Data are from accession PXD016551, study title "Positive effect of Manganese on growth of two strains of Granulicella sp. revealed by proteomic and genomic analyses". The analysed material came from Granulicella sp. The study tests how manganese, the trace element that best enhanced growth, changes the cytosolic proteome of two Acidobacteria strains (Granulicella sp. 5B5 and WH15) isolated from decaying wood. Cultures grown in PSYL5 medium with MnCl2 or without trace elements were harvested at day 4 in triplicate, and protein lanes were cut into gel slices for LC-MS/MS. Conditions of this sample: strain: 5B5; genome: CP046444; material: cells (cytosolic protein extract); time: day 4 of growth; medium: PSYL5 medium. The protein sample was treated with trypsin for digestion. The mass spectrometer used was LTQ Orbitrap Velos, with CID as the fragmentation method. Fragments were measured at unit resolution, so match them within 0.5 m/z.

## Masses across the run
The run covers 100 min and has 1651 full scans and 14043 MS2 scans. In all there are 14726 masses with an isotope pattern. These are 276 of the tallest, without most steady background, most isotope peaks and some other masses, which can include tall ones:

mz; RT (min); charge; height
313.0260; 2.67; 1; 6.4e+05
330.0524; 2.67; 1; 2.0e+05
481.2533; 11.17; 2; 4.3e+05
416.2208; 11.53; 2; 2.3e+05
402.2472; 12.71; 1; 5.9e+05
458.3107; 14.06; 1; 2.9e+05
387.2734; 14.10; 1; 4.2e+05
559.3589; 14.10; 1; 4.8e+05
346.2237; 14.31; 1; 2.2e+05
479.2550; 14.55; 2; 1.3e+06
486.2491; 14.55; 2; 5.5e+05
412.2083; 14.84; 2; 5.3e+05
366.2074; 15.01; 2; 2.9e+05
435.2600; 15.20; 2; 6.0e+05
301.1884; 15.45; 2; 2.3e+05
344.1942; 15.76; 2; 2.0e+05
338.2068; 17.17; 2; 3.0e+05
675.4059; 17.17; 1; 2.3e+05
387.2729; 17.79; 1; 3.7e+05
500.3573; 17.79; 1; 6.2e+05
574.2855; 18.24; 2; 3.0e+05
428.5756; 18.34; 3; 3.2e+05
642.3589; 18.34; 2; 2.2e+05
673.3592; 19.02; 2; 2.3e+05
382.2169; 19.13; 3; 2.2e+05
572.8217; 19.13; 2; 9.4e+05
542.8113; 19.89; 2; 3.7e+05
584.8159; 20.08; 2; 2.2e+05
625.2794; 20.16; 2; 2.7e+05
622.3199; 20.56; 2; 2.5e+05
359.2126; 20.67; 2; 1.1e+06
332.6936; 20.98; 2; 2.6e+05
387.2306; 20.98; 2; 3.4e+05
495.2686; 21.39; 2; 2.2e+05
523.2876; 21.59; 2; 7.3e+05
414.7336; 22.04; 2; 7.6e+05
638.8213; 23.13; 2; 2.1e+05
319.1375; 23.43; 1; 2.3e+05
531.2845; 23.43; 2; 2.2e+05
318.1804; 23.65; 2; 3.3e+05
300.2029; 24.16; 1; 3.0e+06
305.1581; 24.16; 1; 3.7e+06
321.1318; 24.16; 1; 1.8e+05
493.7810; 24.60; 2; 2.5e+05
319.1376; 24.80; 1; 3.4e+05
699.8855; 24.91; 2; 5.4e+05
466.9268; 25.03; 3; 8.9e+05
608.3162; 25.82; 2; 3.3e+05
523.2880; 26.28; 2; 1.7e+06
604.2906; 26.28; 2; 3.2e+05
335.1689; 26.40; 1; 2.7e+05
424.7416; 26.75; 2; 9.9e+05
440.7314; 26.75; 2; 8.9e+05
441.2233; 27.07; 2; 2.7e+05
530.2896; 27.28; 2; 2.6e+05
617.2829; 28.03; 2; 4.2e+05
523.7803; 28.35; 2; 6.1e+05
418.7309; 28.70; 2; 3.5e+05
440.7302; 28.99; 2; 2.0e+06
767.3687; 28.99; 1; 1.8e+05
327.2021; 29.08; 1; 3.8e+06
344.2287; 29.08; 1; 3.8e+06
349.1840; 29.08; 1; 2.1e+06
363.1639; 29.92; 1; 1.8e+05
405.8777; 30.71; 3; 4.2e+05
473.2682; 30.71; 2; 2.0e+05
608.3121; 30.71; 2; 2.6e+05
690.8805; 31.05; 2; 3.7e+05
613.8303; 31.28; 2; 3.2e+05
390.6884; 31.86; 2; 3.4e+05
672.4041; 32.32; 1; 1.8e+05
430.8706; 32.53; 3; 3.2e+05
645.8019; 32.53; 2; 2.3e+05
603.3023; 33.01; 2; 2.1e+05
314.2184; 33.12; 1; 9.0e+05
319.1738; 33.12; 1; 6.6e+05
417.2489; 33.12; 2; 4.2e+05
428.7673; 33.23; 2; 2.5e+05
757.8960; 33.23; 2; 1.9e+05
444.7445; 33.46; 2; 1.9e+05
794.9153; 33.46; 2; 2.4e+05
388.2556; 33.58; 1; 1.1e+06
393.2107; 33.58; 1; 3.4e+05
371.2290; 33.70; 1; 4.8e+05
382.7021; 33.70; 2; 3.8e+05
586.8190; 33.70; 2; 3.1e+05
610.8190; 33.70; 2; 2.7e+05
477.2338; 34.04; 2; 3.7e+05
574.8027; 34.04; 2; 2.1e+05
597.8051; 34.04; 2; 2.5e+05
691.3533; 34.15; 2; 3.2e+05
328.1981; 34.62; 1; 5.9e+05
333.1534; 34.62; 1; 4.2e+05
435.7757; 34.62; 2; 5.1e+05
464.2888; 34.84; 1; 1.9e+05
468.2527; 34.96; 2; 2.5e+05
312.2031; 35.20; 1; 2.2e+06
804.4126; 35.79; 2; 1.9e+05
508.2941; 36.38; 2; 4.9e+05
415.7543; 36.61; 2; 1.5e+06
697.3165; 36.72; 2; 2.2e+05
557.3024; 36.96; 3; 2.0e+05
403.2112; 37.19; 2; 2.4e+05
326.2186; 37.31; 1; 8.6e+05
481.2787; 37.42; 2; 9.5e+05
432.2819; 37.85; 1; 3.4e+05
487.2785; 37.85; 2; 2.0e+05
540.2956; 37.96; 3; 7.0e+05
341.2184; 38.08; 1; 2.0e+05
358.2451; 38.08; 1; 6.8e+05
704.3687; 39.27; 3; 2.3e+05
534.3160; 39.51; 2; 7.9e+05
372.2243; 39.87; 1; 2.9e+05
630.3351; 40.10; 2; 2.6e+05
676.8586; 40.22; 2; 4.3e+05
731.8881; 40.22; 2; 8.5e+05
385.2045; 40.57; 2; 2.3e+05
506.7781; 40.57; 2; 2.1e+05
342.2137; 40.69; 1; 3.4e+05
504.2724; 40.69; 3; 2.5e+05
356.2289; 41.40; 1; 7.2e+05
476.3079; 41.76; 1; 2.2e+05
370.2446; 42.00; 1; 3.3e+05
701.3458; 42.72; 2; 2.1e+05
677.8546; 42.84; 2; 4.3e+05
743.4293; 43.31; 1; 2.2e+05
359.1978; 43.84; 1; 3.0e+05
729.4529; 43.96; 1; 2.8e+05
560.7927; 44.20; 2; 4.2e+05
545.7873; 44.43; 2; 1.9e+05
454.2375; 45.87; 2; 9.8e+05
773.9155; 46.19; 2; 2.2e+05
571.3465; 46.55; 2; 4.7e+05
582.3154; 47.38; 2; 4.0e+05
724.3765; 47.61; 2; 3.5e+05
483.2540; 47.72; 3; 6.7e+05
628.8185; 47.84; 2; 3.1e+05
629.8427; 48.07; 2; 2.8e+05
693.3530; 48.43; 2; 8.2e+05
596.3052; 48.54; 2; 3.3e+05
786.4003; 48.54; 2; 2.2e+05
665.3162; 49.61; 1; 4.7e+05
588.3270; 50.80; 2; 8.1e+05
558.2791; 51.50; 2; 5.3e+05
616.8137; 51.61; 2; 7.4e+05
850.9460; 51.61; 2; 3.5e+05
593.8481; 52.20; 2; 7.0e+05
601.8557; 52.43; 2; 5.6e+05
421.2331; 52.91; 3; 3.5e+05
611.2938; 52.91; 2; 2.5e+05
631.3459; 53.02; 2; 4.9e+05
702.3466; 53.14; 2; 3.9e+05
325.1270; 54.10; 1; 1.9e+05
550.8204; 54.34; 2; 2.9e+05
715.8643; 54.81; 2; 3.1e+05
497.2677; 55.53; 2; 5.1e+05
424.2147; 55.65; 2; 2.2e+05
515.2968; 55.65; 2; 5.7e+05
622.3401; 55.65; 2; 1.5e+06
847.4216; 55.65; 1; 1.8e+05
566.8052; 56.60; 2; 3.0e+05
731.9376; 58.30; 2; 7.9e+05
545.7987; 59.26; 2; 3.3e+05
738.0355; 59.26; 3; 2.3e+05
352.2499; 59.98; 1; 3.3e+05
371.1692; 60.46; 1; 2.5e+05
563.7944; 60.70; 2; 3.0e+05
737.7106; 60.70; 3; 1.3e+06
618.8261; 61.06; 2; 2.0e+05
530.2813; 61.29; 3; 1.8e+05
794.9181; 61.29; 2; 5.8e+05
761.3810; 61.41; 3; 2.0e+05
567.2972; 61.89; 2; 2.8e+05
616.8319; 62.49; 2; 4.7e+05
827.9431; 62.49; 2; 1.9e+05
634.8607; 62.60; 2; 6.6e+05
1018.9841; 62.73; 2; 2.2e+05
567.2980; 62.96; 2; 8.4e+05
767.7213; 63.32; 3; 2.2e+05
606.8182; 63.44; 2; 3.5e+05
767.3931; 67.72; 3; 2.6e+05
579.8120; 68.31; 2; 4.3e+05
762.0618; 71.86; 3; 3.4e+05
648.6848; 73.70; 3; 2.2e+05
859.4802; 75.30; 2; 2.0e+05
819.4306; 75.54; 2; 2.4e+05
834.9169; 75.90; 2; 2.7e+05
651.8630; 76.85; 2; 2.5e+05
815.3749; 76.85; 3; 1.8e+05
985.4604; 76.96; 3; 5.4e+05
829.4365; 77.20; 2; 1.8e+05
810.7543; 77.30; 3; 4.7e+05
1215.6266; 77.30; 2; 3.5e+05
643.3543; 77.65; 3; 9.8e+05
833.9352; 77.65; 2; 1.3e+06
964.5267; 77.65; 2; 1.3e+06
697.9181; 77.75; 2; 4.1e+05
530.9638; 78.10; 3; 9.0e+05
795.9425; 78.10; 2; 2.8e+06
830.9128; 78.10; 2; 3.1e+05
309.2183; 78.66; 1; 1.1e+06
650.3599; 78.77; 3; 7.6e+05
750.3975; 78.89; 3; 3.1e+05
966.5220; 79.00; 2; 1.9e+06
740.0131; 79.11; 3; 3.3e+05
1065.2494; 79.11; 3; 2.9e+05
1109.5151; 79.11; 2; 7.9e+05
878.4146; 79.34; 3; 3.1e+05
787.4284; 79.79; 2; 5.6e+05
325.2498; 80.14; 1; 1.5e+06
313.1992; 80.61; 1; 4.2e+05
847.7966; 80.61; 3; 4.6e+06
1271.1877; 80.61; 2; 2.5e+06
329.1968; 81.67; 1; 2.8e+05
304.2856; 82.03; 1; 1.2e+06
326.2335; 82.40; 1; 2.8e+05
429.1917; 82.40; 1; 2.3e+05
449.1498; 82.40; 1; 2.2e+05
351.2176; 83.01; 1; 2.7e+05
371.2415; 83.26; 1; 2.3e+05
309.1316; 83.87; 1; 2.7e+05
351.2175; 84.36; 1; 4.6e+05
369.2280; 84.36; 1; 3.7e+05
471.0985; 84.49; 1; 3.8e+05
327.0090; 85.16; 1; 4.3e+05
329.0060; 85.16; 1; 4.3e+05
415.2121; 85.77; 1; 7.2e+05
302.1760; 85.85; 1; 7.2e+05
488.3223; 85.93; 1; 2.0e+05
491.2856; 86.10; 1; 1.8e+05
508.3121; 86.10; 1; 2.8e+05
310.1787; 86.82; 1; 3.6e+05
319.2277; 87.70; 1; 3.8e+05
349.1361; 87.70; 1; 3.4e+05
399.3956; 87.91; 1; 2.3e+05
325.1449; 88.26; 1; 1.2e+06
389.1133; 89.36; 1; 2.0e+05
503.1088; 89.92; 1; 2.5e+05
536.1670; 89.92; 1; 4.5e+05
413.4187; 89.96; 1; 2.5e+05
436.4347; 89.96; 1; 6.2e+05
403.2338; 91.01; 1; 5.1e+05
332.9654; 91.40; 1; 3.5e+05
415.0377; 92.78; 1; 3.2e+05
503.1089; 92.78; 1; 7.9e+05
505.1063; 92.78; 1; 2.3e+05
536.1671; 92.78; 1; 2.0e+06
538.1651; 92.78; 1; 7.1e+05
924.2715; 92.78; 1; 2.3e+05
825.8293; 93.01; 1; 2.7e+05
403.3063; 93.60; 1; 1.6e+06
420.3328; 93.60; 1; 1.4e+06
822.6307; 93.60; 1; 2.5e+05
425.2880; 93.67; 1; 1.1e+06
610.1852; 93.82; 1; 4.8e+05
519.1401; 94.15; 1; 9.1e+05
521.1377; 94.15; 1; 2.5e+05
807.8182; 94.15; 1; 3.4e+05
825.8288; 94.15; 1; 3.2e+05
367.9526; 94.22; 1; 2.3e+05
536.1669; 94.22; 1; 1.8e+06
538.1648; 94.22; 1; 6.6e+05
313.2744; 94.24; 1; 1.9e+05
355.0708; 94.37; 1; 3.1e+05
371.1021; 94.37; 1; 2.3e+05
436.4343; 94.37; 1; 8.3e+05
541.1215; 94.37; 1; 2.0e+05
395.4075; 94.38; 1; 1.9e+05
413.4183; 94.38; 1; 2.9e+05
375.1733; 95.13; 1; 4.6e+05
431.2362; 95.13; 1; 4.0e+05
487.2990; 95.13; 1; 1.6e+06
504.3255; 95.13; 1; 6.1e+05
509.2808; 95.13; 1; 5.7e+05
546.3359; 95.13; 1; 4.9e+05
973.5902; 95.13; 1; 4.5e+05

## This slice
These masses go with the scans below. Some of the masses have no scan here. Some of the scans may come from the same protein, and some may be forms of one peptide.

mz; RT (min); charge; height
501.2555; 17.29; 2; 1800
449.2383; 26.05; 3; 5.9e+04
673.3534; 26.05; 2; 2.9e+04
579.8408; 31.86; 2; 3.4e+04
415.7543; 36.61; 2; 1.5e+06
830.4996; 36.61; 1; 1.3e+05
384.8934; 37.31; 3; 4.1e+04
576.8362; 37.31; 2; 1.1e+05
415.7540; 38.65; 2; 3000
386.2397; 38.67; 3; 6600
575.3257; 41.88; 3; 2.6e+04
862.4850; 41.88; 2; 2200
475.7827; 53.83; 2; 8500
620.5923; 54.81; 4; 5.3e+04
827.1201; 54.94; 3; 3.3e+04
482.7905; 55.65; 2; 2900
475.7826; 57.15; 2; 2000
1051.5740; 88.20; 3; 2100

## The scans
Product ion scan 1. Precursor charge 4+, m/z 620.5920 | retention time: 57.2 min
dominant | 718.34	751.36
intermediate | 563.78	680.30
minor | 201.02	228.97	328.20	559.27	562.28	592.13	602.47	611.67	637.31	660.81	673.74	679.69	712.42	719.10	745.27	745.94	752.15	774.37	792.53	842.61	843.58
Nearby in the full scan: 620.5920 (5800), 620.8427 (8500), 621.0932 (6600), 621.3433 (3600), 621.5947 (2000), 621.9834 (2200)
Annotation: b2+ at 228.97; b3+ at 328.20; b16-NH3+++ or b16-H2O+++ at 563.78; y18+++ at 637.31; b13-H2O++ at 680.30; y21+++ at 718.34; b14++ at 745.94; y22+++ at 751.36; y16++ at 842.61
Shortlist: {"DLVDGAPKPLKENISKDDAAALAK": 0.90}

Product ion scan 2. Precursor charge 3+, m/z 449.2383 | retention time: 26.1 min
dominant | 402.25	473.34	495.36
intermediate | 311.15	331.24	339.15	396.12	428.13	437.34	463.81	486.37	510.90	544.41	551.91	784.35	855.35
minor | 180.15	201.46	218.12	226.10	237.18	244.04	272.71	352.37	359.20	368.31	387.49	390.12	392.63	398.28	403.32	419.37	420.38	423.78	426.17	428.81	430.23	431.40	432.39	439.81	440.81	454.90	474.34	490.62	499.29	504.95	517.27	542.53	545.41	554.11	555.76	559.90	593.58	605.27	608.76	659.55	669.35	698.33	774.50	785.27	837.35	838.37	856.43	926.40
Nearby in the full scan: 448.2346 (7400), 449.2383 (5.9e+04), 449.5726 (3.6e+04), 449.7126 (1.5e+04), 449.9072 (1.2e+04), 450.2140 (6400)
Annotation: y2+ at 218.12; b2-H2O+ at 226.10; b2+ at 244.04; y6++ at 272.71; y3+ at 331.24; b3-H2O+ at 339.15; y4+ at 402.25; y4+ 13C at 403.32; b4-H2O+ at 426.17; b8-H2O++ at 428.13; b8++ at 437.34; b9-H2O++ at 463.81; y5+ at 473.34; y5+ 13C at 474.34; y10-H2O++ at 486.37; y10++ at 495.36; b10-H2O++ at 499.29; y6+ at 544.41; y6+ 13C at 545.41; y11++ at 551.91; y8+ at 774.50; b7-H2O+ at 784.35; b7-H2O+ 13C at 785.27; b8-H2O+ at 855.35
Shortlist: {"ENISKDDAAALAK": 0.99}

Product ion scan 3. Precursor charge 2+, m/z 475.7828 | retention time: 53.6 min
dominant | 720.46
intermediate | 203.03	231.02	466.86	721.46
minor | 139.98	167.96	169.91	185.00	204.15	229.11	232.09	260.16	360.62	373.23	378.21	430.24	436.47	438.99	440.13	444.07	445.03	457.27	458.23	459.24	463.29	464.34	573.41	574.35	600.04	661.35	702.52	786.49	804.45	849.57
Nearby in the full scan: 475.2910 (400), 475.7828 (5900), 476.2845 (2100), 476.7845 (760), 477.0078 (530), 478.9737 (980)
Annotation: a2+ at 203.03; b2+ at 231.02; y2+ at 260.16; b3+ at 378.21; parent-H2O++ at 466.86; y5+ at 573.41; y5+ 13C at 574.35; y6+ at 720.46; y6+ 13C at 721.46; b7+ at 804.45; y7+ at 849.57
Shortlist: {"TEFTVILK": 0.99}

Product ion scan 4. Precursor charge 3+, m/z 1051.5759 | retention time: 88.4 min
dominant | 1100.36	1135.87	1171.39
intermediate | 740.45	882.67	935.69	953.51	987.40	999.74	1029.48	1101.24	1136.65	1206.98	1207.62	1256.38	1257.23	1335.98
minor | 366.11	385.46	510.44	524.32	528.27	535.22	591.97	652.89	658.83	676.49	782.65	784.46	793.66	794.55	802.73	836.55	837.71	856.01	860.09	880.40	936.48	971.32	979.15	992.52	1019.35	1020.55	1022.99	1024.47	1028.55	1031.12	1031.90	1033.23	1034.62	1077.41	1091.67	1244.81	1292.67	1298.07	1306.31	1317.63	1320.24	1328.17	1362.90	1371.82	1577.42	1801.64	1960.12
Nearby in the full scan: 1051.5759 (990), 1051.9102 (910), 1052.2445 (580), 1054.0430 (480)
Annotation: y14++ at 802.73; b11-H2O+ at 836.55; y18-H2O++ at 935.69; y20-H2O++ at 992.52; b26-H2O++ at 1028.55; y10+ or b16+ at 1207.62; y27++ at 1256.38; b18-H2O+ at 1317.63; b18+ at 1335.98; y30++ at 1362.90
Shortlist: {"LGVSAAAAAAAPAAGGGAAAAAPVEEKTEFTVILK selected as M+1": 0.45}

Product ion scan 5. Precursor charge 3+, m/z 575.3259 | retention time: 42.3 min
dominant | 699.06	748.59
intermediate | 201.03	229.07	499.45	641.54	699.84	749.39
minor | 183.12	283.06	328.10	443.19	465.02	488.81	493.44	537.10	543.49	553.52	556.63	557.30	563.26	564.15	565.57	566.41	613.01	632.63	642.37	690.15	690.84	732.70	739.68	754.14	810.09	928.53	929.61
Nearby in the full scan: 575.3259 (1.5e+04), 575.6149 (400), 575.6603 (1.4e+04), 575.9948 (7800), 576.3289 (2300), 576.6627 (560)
Against scan 1, the neutral mass is about 755.38 Da lighter. Shared peaks include that scan's b2+ and b3+. Moved by the same mass, divided by the ion's charge: scan 1's y22+++ to 499.45 (y14+++ here).
Annotation: a2+ at 201.03; b2+ at 229.07; b3+ at 328.10; y14+++ at 499.45; y15+++ at 537.10; y12++ at 641.54; y13-H2O++ at 690.15; y13++ at 699.06; y14-H2O++ at 739.68; y14++ at 748.59; y8+ at 928.53; y8+ 13C at 929.61
Shortlist: {"DLVDGAPKPLKENISK": 0.90}

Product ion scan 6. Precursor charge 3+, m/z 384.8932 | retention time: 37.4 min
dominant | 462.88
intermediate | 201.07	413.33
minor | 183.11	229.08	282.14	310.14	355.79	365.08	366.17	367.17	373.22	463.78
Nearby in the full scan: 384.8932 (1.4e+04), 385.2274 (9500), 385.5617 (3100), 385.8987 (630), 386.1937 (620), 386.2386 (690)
Against scan 5, the neutral mass is about 571.30 Da lighter. Recurring here: that scan's b2+. Moved by the same mass, divided by the ion's charge: scan 5's y12++ to 355.79 (y7++ here), y13++ to 413.33 (y8++ here), y14++ to 462.88 (y9++ here).
Annotation: a2+ at 201.07; b2+ at 229.08; y7++ at 355.79; y8++ at 413.33; y9++ at 462.88
Shortlist: {"DLVDGAPKPLK": 0.90}

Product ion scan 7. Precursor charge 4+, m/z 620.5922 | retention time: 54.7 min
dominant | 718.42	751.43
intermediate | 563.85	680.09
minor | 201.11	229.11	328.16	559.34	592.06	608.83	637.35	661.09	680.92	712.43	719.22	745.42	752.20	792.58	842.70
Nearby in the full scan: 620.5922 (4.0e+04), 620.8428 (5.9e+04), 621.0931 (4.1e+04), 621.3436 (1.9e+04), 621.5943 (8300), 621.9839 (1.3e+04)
The same precursor as scan 1, but 3 min earlier. Recurring here: that scan's b2+, b3+, y16++, y18+++, y21+++ and y22+++.
Annotation: b2+ at 229.11; b3+ at 328.16; y18+++ at 637.35; y19+++ at 661.09; y20+++ at 680.09; y21+++ at 718.42; y22+++ at 751.43; y16++ at 842.70
Shortlist: {"DLVDGAPKPLKENISKDDAAALAK": 0.90}

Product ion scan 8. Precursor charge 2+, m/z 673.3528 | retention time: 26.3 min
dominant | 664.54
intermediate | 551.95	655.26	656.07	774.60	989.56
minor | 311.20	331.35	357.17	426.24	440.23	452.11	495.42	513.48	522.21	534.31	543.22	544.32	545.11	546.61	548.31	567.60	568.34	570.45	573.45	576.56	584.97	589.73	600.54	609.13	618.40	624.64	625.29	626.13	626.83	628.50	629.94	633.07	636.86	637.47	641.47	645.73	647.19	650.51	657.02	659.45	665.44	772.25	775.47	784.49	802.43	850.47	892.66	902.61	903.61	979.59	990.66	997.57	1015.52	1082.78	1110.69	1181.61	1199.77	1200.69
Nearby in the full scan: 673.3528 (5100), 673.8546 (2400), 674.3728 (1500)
Same neutral mass as scan 2, in a different charge state and at about the same time. Recurring here: that scan's y3+, y8+, y10++ and y11++.
Annotation: y3+ at 331.35; b3+ at 357.17; b4-H2O+ at 426.24; y10++ at 495.42; y11++ at 551.95; y12++ at 609.13; y7-H2O+ at 641.47; parent-H2O++ at 664.54; y8+ at 774.60; y8+ 13C at 775.47; b7-H2O+ at 784.49; b7+ at 802.43; y9+ at 902.61; y9+ 13C at 903.61; y10+ at 989.56; y10+ 13C at 990.66; b10-H2O+ at 997.57; b10+ at 1015.52; b11-H2O+ at 1110.69; b12-H2O+ at 1181.61
Shortlist: {"ENISKDDAAALAK": 0.99}

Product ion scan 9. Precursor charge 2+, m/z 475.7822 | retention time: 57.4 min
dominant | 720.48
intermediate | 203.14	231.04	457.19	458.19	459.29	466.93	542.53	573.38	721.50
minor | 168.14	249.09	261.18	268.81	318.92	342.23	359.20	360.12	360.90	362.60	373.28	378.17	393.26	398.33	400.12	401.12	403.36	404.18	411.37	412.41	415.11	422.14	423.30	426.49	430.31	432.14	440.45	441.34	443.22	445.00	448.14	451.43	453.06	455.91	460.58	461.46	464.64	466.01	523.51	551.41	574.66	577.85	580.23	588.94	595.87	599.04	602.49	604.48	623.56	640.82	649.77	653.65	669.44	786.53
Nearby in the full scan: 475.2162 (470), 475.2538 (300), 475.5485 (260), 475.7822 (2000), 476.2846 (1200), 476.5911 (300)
Same precursor as scan 3, but 4 min later. The peaks in common include scan 3's b2+, b3+, y5+ and y6+.
Annotation: a2+ at 203.14; b2+ at 231.04; y3+ at 373.28; b3+ at 378.17; parent-H2O++ at 466.93; y5+ at 573.38; y6+ at 720.48; y6+ 13C at 721.50; b7-H2O+ at 786.53
Shortlist: {"TEFTVILK": 0.75}

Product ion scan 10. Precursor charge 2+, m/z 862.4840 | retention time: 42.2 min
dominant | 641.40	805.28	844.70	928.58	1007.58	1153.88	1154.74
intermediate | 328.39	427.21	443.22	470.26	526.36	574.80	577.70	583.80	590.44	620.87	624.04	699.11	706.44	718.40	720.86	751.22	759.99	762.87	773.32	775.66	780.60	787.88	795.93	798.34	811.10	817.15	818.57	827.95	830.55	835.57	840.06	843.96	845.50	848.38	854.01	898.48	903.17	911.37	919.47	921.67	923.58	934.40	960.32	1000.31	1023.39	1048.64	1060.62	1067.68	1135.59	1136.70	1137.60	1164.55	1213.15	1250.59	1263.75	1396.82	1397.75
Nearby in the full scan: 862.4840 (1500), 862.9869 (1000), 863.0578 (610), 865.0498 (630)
The same neutral mass as scan 5, in a different charge state and at about the same time. Recurring here: scan 5's y8+, y12++ and y13++.
Annotation: b4+ at 443.22; y5+ at 590.44; y12++ at 641.40; y13++ at 699.11; y6+ at 718.40; y15++ at 805.28; y8+ at 928.58; y10+ at 1153.88; y10+ 13C at 1154.74; b12+ at 1263.75; y13+ at 1396.82; y13+ 13C at 1397.75
Shortlist: {"DLVDGAPKPLKENISK": 0.99}

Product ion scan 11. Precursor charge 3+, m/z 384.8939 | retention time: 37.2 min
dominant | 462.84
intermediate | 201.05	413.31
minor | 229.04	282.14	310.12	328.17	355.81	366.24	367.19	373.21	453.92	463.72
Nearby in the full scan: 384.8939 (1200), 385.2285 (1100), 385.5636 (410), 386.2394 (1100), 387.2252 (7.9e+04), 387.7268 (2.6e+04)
The same precursor as scan 6 and at about the same time. Recurring here: that scan's b2+, y7++, y8++ and y9++.
Annotation: a2+ at 201.05; b2+ at 229.04; y7++ at 355.81; y8++ at 413.31; y9++ at 462.84
Shortlist: {"DLVDGAPKPLK": 0.90}

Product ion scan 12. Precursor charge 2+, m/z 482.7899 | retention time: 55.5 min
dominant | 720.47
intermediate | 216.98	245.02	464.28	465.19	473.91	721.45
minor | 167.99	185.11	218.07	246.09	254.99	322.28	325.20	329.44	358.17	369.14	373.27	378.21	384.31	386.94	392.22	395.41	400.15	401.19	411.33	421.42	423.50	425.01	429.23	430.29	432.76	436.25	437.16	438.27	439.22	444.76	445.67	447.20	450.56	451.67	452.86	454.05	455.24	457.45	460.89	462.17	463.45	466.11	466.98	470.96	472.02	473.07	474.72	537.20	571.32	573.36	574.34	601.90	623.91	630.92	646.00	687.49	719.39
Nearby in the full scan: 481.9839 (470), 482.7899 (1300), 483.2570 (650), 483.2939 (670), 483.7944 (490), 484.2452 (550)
Relative to scan 3, the neutral mass is about 14.01 Da heavier. Shared peaks include scan 3's y5+ and y6+. Shifted by that mass: scan 3's b2+ to 245.02, b3+ to 392.22.
Annotation: a2+ at 216.98; b2+ at 245.02; y3+ at 373.27; b3+ at 392.22; parent-H2O++ at 473.91; y5+ at 573.36; y6+ at 720.47; y6+ 13C at 721.45
Shortlist: {"TE[+14.0157]FTVILK": 0.85}

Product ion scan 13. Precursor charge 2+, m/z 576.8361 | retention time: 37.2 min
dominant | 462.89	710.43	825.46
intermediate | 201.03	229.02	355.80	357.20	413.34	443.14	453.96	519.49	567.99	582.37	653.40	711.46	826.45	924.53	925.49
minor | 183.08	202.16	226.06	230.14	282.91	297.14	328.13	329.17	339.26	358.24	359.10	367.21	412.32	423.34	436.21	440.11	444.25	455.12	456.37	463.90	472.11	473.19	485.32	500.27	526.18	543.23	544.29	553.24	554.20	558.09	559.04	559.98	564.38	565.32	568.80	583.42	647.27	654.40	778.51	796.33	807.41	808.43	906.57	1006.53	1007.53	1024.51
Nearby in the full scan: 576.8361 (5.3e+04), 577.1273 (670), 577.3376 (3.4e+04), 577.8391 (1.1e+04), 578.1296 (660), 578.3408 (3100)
Same neutral mass as scan 6, in a different charge state and at about the same time. The peaks in common include scan 6's b2+, y7++, y8++ and y9++.
Annotation: a2+ at 201.03; b2+ at 229.02; b3+ at 328.13; y3-H2O+ at 339.26; y7++ at 355.80; y3+ at 357.20; y3+ 13C at 358.24; y8++ at 413.34; b4+ at 443.14; b4+ 13C at 444.25; y9-H2O++ at 453.96; y9++ at 462.89; y4+ at 485.32; b5+ at 500.27; y10++ at 519.49; a6+ at 543.23; b6-H2O+ at 553.24; y5-H2O+ at 564.38; parent-H2O++ at 567.99; y5+ at 582.37; y5+ 13C at 583.42; y6+ at 653.40; y6+ 13C at 654.40; y7+ at 710.43; y7+ 13C at 711.46; b8-H2O+ at 778.51; b8+ at 796.33; y8-H2O+ at 807.41; y8+ at 825.46; y8+ 13C at 826.45; y9-H2O+ at 906.57; y9+ at 924.53; y9+ 13C at 925.49; b10+ at 1006.53; b10+ 13C at 1007.53
Shortlist: {"DLVDGAPKPLK": 0.99}

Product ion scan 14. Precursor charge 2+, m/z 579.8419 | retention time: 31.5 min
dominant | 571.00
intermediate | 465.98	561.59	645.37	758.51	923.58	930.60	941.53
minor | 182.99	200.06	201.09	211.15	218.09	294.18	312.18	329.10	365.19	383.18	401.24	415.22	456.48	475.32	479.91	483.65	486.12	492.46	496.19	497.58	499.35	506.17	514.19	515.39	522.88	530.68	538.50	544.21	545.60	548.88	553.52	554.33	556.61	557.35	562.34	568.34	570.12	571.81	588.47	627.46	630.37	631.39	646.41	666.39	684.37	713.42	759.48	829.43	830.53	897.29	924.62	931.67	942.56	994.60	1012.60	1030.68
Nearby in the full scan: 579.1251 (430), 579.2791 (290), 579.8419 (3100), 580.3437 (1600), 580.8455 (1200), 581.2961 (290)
Annotation: y2-H2O+ at 200.06; b2-H2O+ at 211.15; y2+ at 218.09; b3-H2O+ at 312.18; y3-H2O+ at 329.10; b4-H2O+ at 383.18; b4+ at 401.24; y8++ at 415.22; y9++ at 465.98; y4+ at 475.32; b5-H2O+ at 496.19; b5+ at 514.19; y10++ at 515.39; parent-H2O++ at 571.00; y5+ at 588.47; y6-H2O+ at 627.46; y6+ at 645.37; y6+ 13C at 646.41; b7-H2O+ at 666.39; b7+ at 684.37; y7+ at 758.51; y7+ 13C at 759.48; y8+ at 829.43; y8+ 13C at 830.53; b9-H2O+ at 923.58; y9+ at 930.60; y9+ 13C at 931.67; b9+ at 941.53; b9+ 13C at 942.56; b10-H2O+ at 994.60
Shortlist: {"EVTALGLKEAK": 0.99}

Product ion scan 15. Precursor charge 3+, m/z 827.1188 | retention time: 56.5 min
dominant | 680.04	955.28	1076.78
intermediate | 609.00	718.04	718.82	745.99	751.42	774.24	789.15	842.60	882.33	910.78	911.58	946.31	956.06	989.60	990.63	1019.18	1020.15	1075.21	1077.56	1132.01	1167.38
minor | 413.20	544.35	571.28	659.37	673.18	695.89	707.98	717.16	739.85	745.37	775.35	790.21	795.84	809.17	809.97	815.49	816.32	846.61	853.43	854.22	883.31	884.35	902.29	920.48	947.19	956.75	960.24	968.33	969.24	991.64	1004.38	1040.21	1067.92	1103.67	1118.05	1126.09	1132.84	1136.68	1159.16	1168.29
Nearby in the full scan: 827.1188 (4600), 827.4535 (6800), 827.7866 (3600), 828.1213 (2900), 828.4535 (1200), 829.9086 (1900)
The same neutral mass as scan 1, in a different charge state. The peaks in common include scan 1's b14++, y16++, y21+++ and y22+++.
Annotation: y6+ at 544.35; b6+ at 571.28; y12++ at 609.00; y7+ at 659.37; y20+++ at 680.04; y21+++ at 718.04; b14++ at 745.99; y22+++ at 751.42; y8+ at 774.24; y8+ 13C at 775.35; b15++ or y23+++ at 789.15; y16++ at 842.60; b16++ at 853.43; y9-H2O+ at 884.35; y9+ at 902.29; b17++ at 910.78; y18++ at 955.28; y10+ at 989.60; y19++ at 990.63; y20++ at 1019.18; b21++ at 1075.21; y21++ at 1076.78; y22++ at 1126.09; b22++ at 1132.01; b23++ at 1167.38
Shortlist: {"DLVDGAPKPLKENISKDDAAALAK": 0.99}

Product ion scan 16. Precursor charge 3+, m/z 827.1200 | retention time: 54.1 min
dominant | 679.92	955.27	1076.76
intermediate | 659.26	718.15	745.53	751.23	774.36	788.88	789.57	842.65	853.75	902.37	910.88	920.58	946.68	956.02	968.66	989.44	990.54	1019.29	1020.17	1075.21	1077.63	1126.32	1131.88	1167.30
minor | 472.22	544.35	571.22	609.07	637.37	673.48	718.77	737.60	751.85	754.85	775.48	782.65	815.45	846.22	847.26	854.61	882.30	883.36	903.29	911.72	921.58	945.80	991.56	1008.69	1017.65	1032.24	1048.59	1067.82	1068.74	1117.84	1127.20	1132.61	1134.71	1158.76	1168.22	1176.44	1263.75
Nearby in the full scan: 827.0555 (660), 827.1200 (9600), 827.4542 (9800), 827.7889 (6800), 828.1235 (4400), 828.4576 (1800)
The same neutral mass as scan 1, in a different charge state, but 3 min earlier. The peaks in common include that scan's y16++, y21+++ and y22+++.
Annotation: a5+ at 472.22; y6+ at 544.35; b6+ at 571.22; y12++ at 609.07; y7+ at 659.26; y13++ at 673.48; y20+++ at 679.92; y21+++ at 718.15; y22+++ at 751.23; y8+ at 774.36; y8+ 13C at 775.48; b15++ at 789.57; y16++ at 842.65; b16++ at 853.75; y9+ at 902.37; y9+ 13C at 903.29; b17++ at 910.88; y18++ at 955.27; b18++ at 968.66; y10+ at 989.44; y20++ at 1019.29; b21++ at 1075.21; y21++ at 1076.76; y22++ at 1126.32; b22++ at 1131.88; b11+ at 1134.71; b23++ at 1167.30; b12+ at 1263.75
Shortlist: {"DLVDGAPKPLKENISKDDAAALAK": 0.99}

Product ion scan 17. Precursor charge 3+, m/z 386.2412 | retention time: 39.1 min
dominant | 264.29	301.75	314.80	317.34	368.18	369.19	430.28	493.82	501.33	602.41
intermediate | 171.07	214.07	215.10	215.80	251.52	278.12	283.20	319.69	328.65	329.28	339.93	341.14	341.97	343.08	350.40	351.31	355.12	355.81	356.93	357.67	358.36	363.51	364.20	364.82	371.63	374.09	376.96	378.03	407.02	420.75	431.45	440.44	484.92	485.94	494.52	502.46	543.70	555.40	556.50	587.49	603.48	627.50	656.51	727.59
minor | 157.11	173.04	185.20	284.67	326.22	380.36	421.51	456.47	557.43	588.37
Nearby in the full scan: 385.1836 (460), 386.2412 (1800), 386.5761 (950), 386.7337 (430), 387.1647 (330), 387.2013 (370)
Annotation: b2+ at 171.07; b5++ at 278.12; y6++ at 301.75; y3+ at 317.34; b6++ at 328.65; b7++ at 364.20; b8++ at 420.75; y4+ at 430.28; y4+ 13C at 431.45; y9++ at 493.82; y5+ at 501.33; y5+ 13C at 502.46; b5+ at 555.40; b5+ 13C at 556.50; y6+ at 602.41; y6+ 13C at 603.48
Shortlist: {"AVREVTALGLK": 0.99}

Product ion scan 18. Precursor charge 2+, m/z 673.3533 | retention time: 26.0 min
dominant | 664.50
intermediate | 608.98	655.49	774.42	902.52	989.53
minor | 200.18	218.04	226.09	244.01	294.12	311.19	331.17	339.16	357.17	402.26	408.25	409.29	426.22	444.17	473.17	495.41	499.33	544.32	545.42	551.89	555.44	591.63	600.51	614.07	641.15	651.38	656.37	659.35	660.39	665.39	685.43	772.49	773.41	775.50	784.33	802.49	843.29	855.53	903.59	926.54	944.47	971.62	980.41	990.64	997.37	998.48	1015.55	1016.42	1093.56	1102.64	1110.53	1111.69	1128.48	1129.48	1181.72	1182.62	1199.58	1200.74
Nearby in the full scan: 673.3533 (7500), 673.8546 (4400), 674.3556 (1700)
The same precursor as scan 8 and at about the same time. The peaks in common include that scan's b10+, y3+, y8+, y9+, y10+, y10++, y11++ and y12++.
Annotation: y2+ at 218.04; b2-H2O+ at 226.09; b2+ at 244.01; y3+ at 331.17; b4-H2O+ at 426.22; y10++ at 495.41; y6+ or a5+ at 544.32; y11++ at 551.89; y12++ at 608.98; parent-H2O++ at 664.50; y8+ at 774.42; y8+ 13C at 775.50; b7-H2O+ at 784.33; b7+ at 802.49; y9+ at 902.52; y9+ 13C at 903.59; y10+ at 989.53; y10+ 13C at 990.64; b10-H2O+ at 997.37; b10+ at 1015.55; b10+ 13C at 1016.42; y11+ at 1102.64; b11-H2O+ at 1110.53; b11-H2O+ 13C at 1111.69; b11+ at 1128.48; b11+ 13C at 1129.48
Shortlist: {"ENISKDDAAALAK": 0.99}

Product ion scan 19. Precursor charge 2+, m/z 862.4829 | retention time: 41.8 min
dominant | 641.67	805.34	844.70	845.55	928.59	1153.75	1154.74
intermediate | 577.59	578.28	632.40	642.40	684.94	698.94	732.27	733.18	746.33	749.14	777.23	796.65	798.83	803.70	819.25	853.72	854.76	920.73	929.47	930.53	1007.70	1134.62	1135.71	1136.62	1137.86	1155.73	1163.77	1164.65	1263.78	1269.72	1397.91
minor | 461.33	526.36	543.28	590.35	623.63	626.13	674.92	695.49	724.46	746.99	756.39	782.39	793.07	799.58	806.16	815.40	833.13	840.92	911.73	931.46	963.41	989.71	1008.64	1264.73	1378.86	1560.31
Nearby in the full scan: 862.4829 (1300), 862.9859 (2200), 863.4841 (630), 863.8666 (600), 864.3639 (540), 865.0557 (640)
The same precursor as scan 10 and at about the same time. Recurring here: scan 10's b12+, y5+, y8+, y10+, y12++, y13++ and y15++.
Annotation: y4+ at 461.33; a6+ at 543.28; y10++ at 577.59; y5+ at 590.35; b12++ or y12-H2O++ at 632.40; y12++ at 641.67; y13++ at 698.94; y15++ at 805.34; parent-H2O++ at 853.72; y8+ at 928.59; y8+ 13C at 929.47; b10-NH3+ at 989.71; b11+ at 1134.62; y10-H2O+ at 1135.71; y10-H2O+ 13C at 1136.62; y10+ at 1153.75; y10+ 13C at 1154.74; b12+ at 1263.78; b12+ 13C at 1264.73; y13-H2O+ at 1378.86
Shortlist: {"DLVDGAPKPLKENISK": 0.99}

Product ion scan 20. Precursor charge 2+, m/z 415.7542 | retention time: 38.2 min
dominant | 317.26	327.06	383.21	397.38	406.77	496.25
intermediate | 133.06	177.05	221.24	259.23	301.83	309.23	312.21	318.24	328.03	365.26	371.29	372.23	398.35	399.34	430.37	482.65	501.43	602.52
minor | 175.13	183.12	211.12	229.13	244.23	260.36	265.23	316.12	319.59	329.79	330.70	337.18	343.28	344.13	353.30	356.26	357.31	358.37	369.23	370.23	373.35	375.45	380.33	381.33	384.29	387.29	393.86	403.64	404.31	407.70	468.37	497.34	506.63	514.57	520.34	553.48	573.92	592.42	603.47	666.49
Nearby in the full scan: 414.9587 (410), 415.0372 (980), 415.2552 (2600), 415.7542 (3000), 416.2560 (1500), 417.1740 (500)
Compared with scan 17, this peptide measures about 326.21 Da lighter. Shared peaks include that scan's y3+, y4+, y5+, y6+ and y6++. Moved by the same mass: that scan's b5+ to 229.13 (b2+ here).
Annotation: b2-H2O+ at 211.12; b2+ at 229.13; y6++ at 301.83; b3-H2O+ at 312.21; y3+ at 317.26; b4-H2O+ at 383.21; b4-H2O+ 13C at 384.29; parent-H2O++ at 406.77; y4+ at 430.37; b5-H2O+ at 496.25; b5-H2O+ 13C at 497.34; y5+ at 501.43; b6-H2O+ at 553.48; y6+ at 602.52; y6+ 13C at 603.47; b7-H2O+ at 666.49
Shortlist: {"EVTALGLK": 0.80}

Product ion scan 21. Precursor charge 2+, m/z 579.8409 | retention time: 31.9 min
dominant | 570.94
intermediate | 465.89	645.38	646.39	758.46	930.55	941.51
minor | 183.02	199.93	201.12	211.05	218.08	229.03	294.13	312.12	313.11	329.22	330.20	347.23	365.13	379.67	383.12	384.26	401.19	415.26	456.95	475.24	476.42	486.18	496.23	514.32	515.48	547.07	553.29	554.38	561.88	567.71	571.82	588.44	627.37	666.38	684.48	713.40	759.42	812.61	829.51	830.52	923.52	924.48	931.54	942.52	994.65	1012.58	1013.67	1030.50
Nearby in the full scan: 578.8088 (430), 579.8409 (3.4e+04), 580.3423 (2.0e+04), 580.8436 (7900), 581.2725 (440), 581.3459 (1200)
The same precursor as scan 14 and at about the same time. Shared peaks include that scan's y5+, y6+, y7+, y8+, y8++, y9+, y9++ and y10++.
Annotation: y2+ at 218.08; b3-H2O+ at 312.12; y3-H2O+ at 329.22; y3+ at 347.23; b4-H2O+ at 383.12; b4-H2O+ 13C at 384.26; y8++ at 415.26; y9++ at 465.89; y4+ at 475.24; y4+ 13C at 476.42; b5-H2O+ at 496.23; b5+ at 514.32; y10++ at 515.48; b6-H2O+ at 553.29; b6-H2O+ 13C at 554.38; parent-H2O++ at 570.94; y5+ at 588.44; y6-H2O+ at 627.37; y6+ at 645.38; y6+ 13C at 646.39; b7-H2O+ at 666.38; b7+ at 684.48; y7+ at 758.46; y7+ 13C at 759.42; y8+ at 829.51; y8+ 13C at 830.52; b9-H2O+ at 923.52; y9+ at 930.55; y9+ 13C at 931.54; b9+ at 941.51; b9+ 13C at 942.52
Shortlist: {"EVTALGLKEAK": 0.99}

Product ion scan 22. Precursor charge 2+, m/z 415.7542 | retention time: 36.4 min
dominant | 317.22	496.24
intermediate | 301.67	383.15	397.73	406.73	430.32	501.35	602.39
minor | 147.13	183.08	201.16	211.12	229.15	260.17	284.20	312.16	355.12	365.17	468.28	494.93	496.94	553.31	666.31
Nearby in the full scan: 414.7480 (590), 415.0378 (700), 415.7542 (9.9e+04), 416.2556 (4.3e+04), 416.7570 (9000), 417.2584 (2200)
Against scan 17, the neutral mass is about 326.21 Da lighter. Shared peaks include that scan's y3+, y4+, y5+, y6+ and y6++. Shifted by that mass: that scan's b5+ to 229.15 (b2+ here).
Annotation: y1+ at 147.13; a2+ at 201.16; b2-H2O+ at 211.12; b2+ at 229.15; y2+ at 260.17; y6++ at 301.67; b3-H2O+ at 312.16; y3+ at 317.22; b4-H2O+ at 383.15; parent-H2O++ at 406.73; y4+ at 430.32; b5-H2O+ at 496.24; y5+ at 501.35; b6-H2O+ at 553.31; y6+ at 602.39; b7-H2O+ at 666.31
Shortlist: {"EVTALGLK": 0.98}

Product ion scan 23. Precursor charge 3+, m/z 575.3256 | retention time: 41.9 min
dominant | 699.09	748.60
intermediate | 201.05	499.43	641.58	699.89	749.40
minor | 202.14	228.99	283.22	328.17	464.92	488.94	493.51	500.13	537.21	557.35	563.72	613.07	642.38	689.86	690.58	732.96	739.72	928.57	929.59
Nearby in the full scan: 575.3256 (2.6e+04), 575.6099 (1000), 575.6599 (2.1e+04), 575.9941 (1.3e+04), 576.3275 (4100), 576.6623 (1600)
Same precursor as scan 5 and at about the same time. Shared peaks include scan 5's b2+, b3+, y8+, y12++, y13++, y14++, y14+++ and y15+++.
Annotation: a2+ at 201.05; b2+ at 228.99; b3+ at 328.17; y8++ at 464.92; y14+++ at 499.43; b5+ at 500.13; y15+++ at 537.21; y11++ at 613.07; y12++ at 641.58; y13++ at 699.09; y14++ at 748.60; y8+ at 928.57; y8+ 13C at 929.59
Shortlist: {"DLVDGAPKPLKENISK": 0.90}

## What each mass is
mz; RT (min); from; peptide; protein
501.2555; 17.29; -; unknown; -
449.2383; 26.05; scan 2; ENISKDDAAALAK; a variant or close relative of rplL
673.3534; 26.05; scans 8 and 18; ENISKDDAAALAK; a variant or close relative of rplL
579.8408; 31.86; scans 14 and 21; EVTALGLKEAK; rplL
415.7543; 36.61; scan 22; EVTALGLK; rplL
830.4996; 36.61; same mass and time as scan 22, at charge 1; EVTALGLK; rplL
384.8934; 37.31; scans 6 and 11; DLVDGAPKPLK; rplL
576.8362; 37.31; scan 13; DLVDGAPKPLK; rplL
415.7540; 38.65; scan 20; EVTALGLK (uncertain); rplL, if the peptide is right
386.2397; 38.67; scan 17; AVREVTALGLK; rplL
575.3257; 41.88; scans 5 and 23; DLVDGAPKPLKENISK; a variant or close relative of rplL
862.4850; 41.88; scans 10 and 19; DLVDGAPKPLKENISK; a variant or close relative of rplL
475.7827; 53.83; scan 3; TEFTVILK; rplL
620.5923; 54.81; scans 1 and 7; DLVDGAPKPLKENISKDDAAALAK; a variant or close relative of rplL
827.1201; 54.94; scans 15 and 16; DLVDGAPKPLKENISKDDAAALAK; a variant or close relative of rplL
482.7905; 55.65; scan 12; TE[+14.0157]FTVILK; rplL
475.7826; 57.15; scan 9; TEFTVILK (uncertain); rplL, if the peptide is right
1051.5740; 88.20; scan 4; LGVSAAAAAAAPAAGGGAAAAAPVEEKTEFTVILK selected as M+1 (only a guess); rplL, if the peptide is right

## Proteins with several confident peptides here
- Scans 1, 2, 3, 5, 6, 7, 8, 10, 11, 12, 13, 14, 15, 16, 17, 18, 19, 21, 22 and 23: 8 peptides of Large ribosomal subunit protein bL12 (rplL, A0A4Q0T4A8, Granulicella sibirica) or of its close relatives. Scans 4, 9 and 20 may belong here too.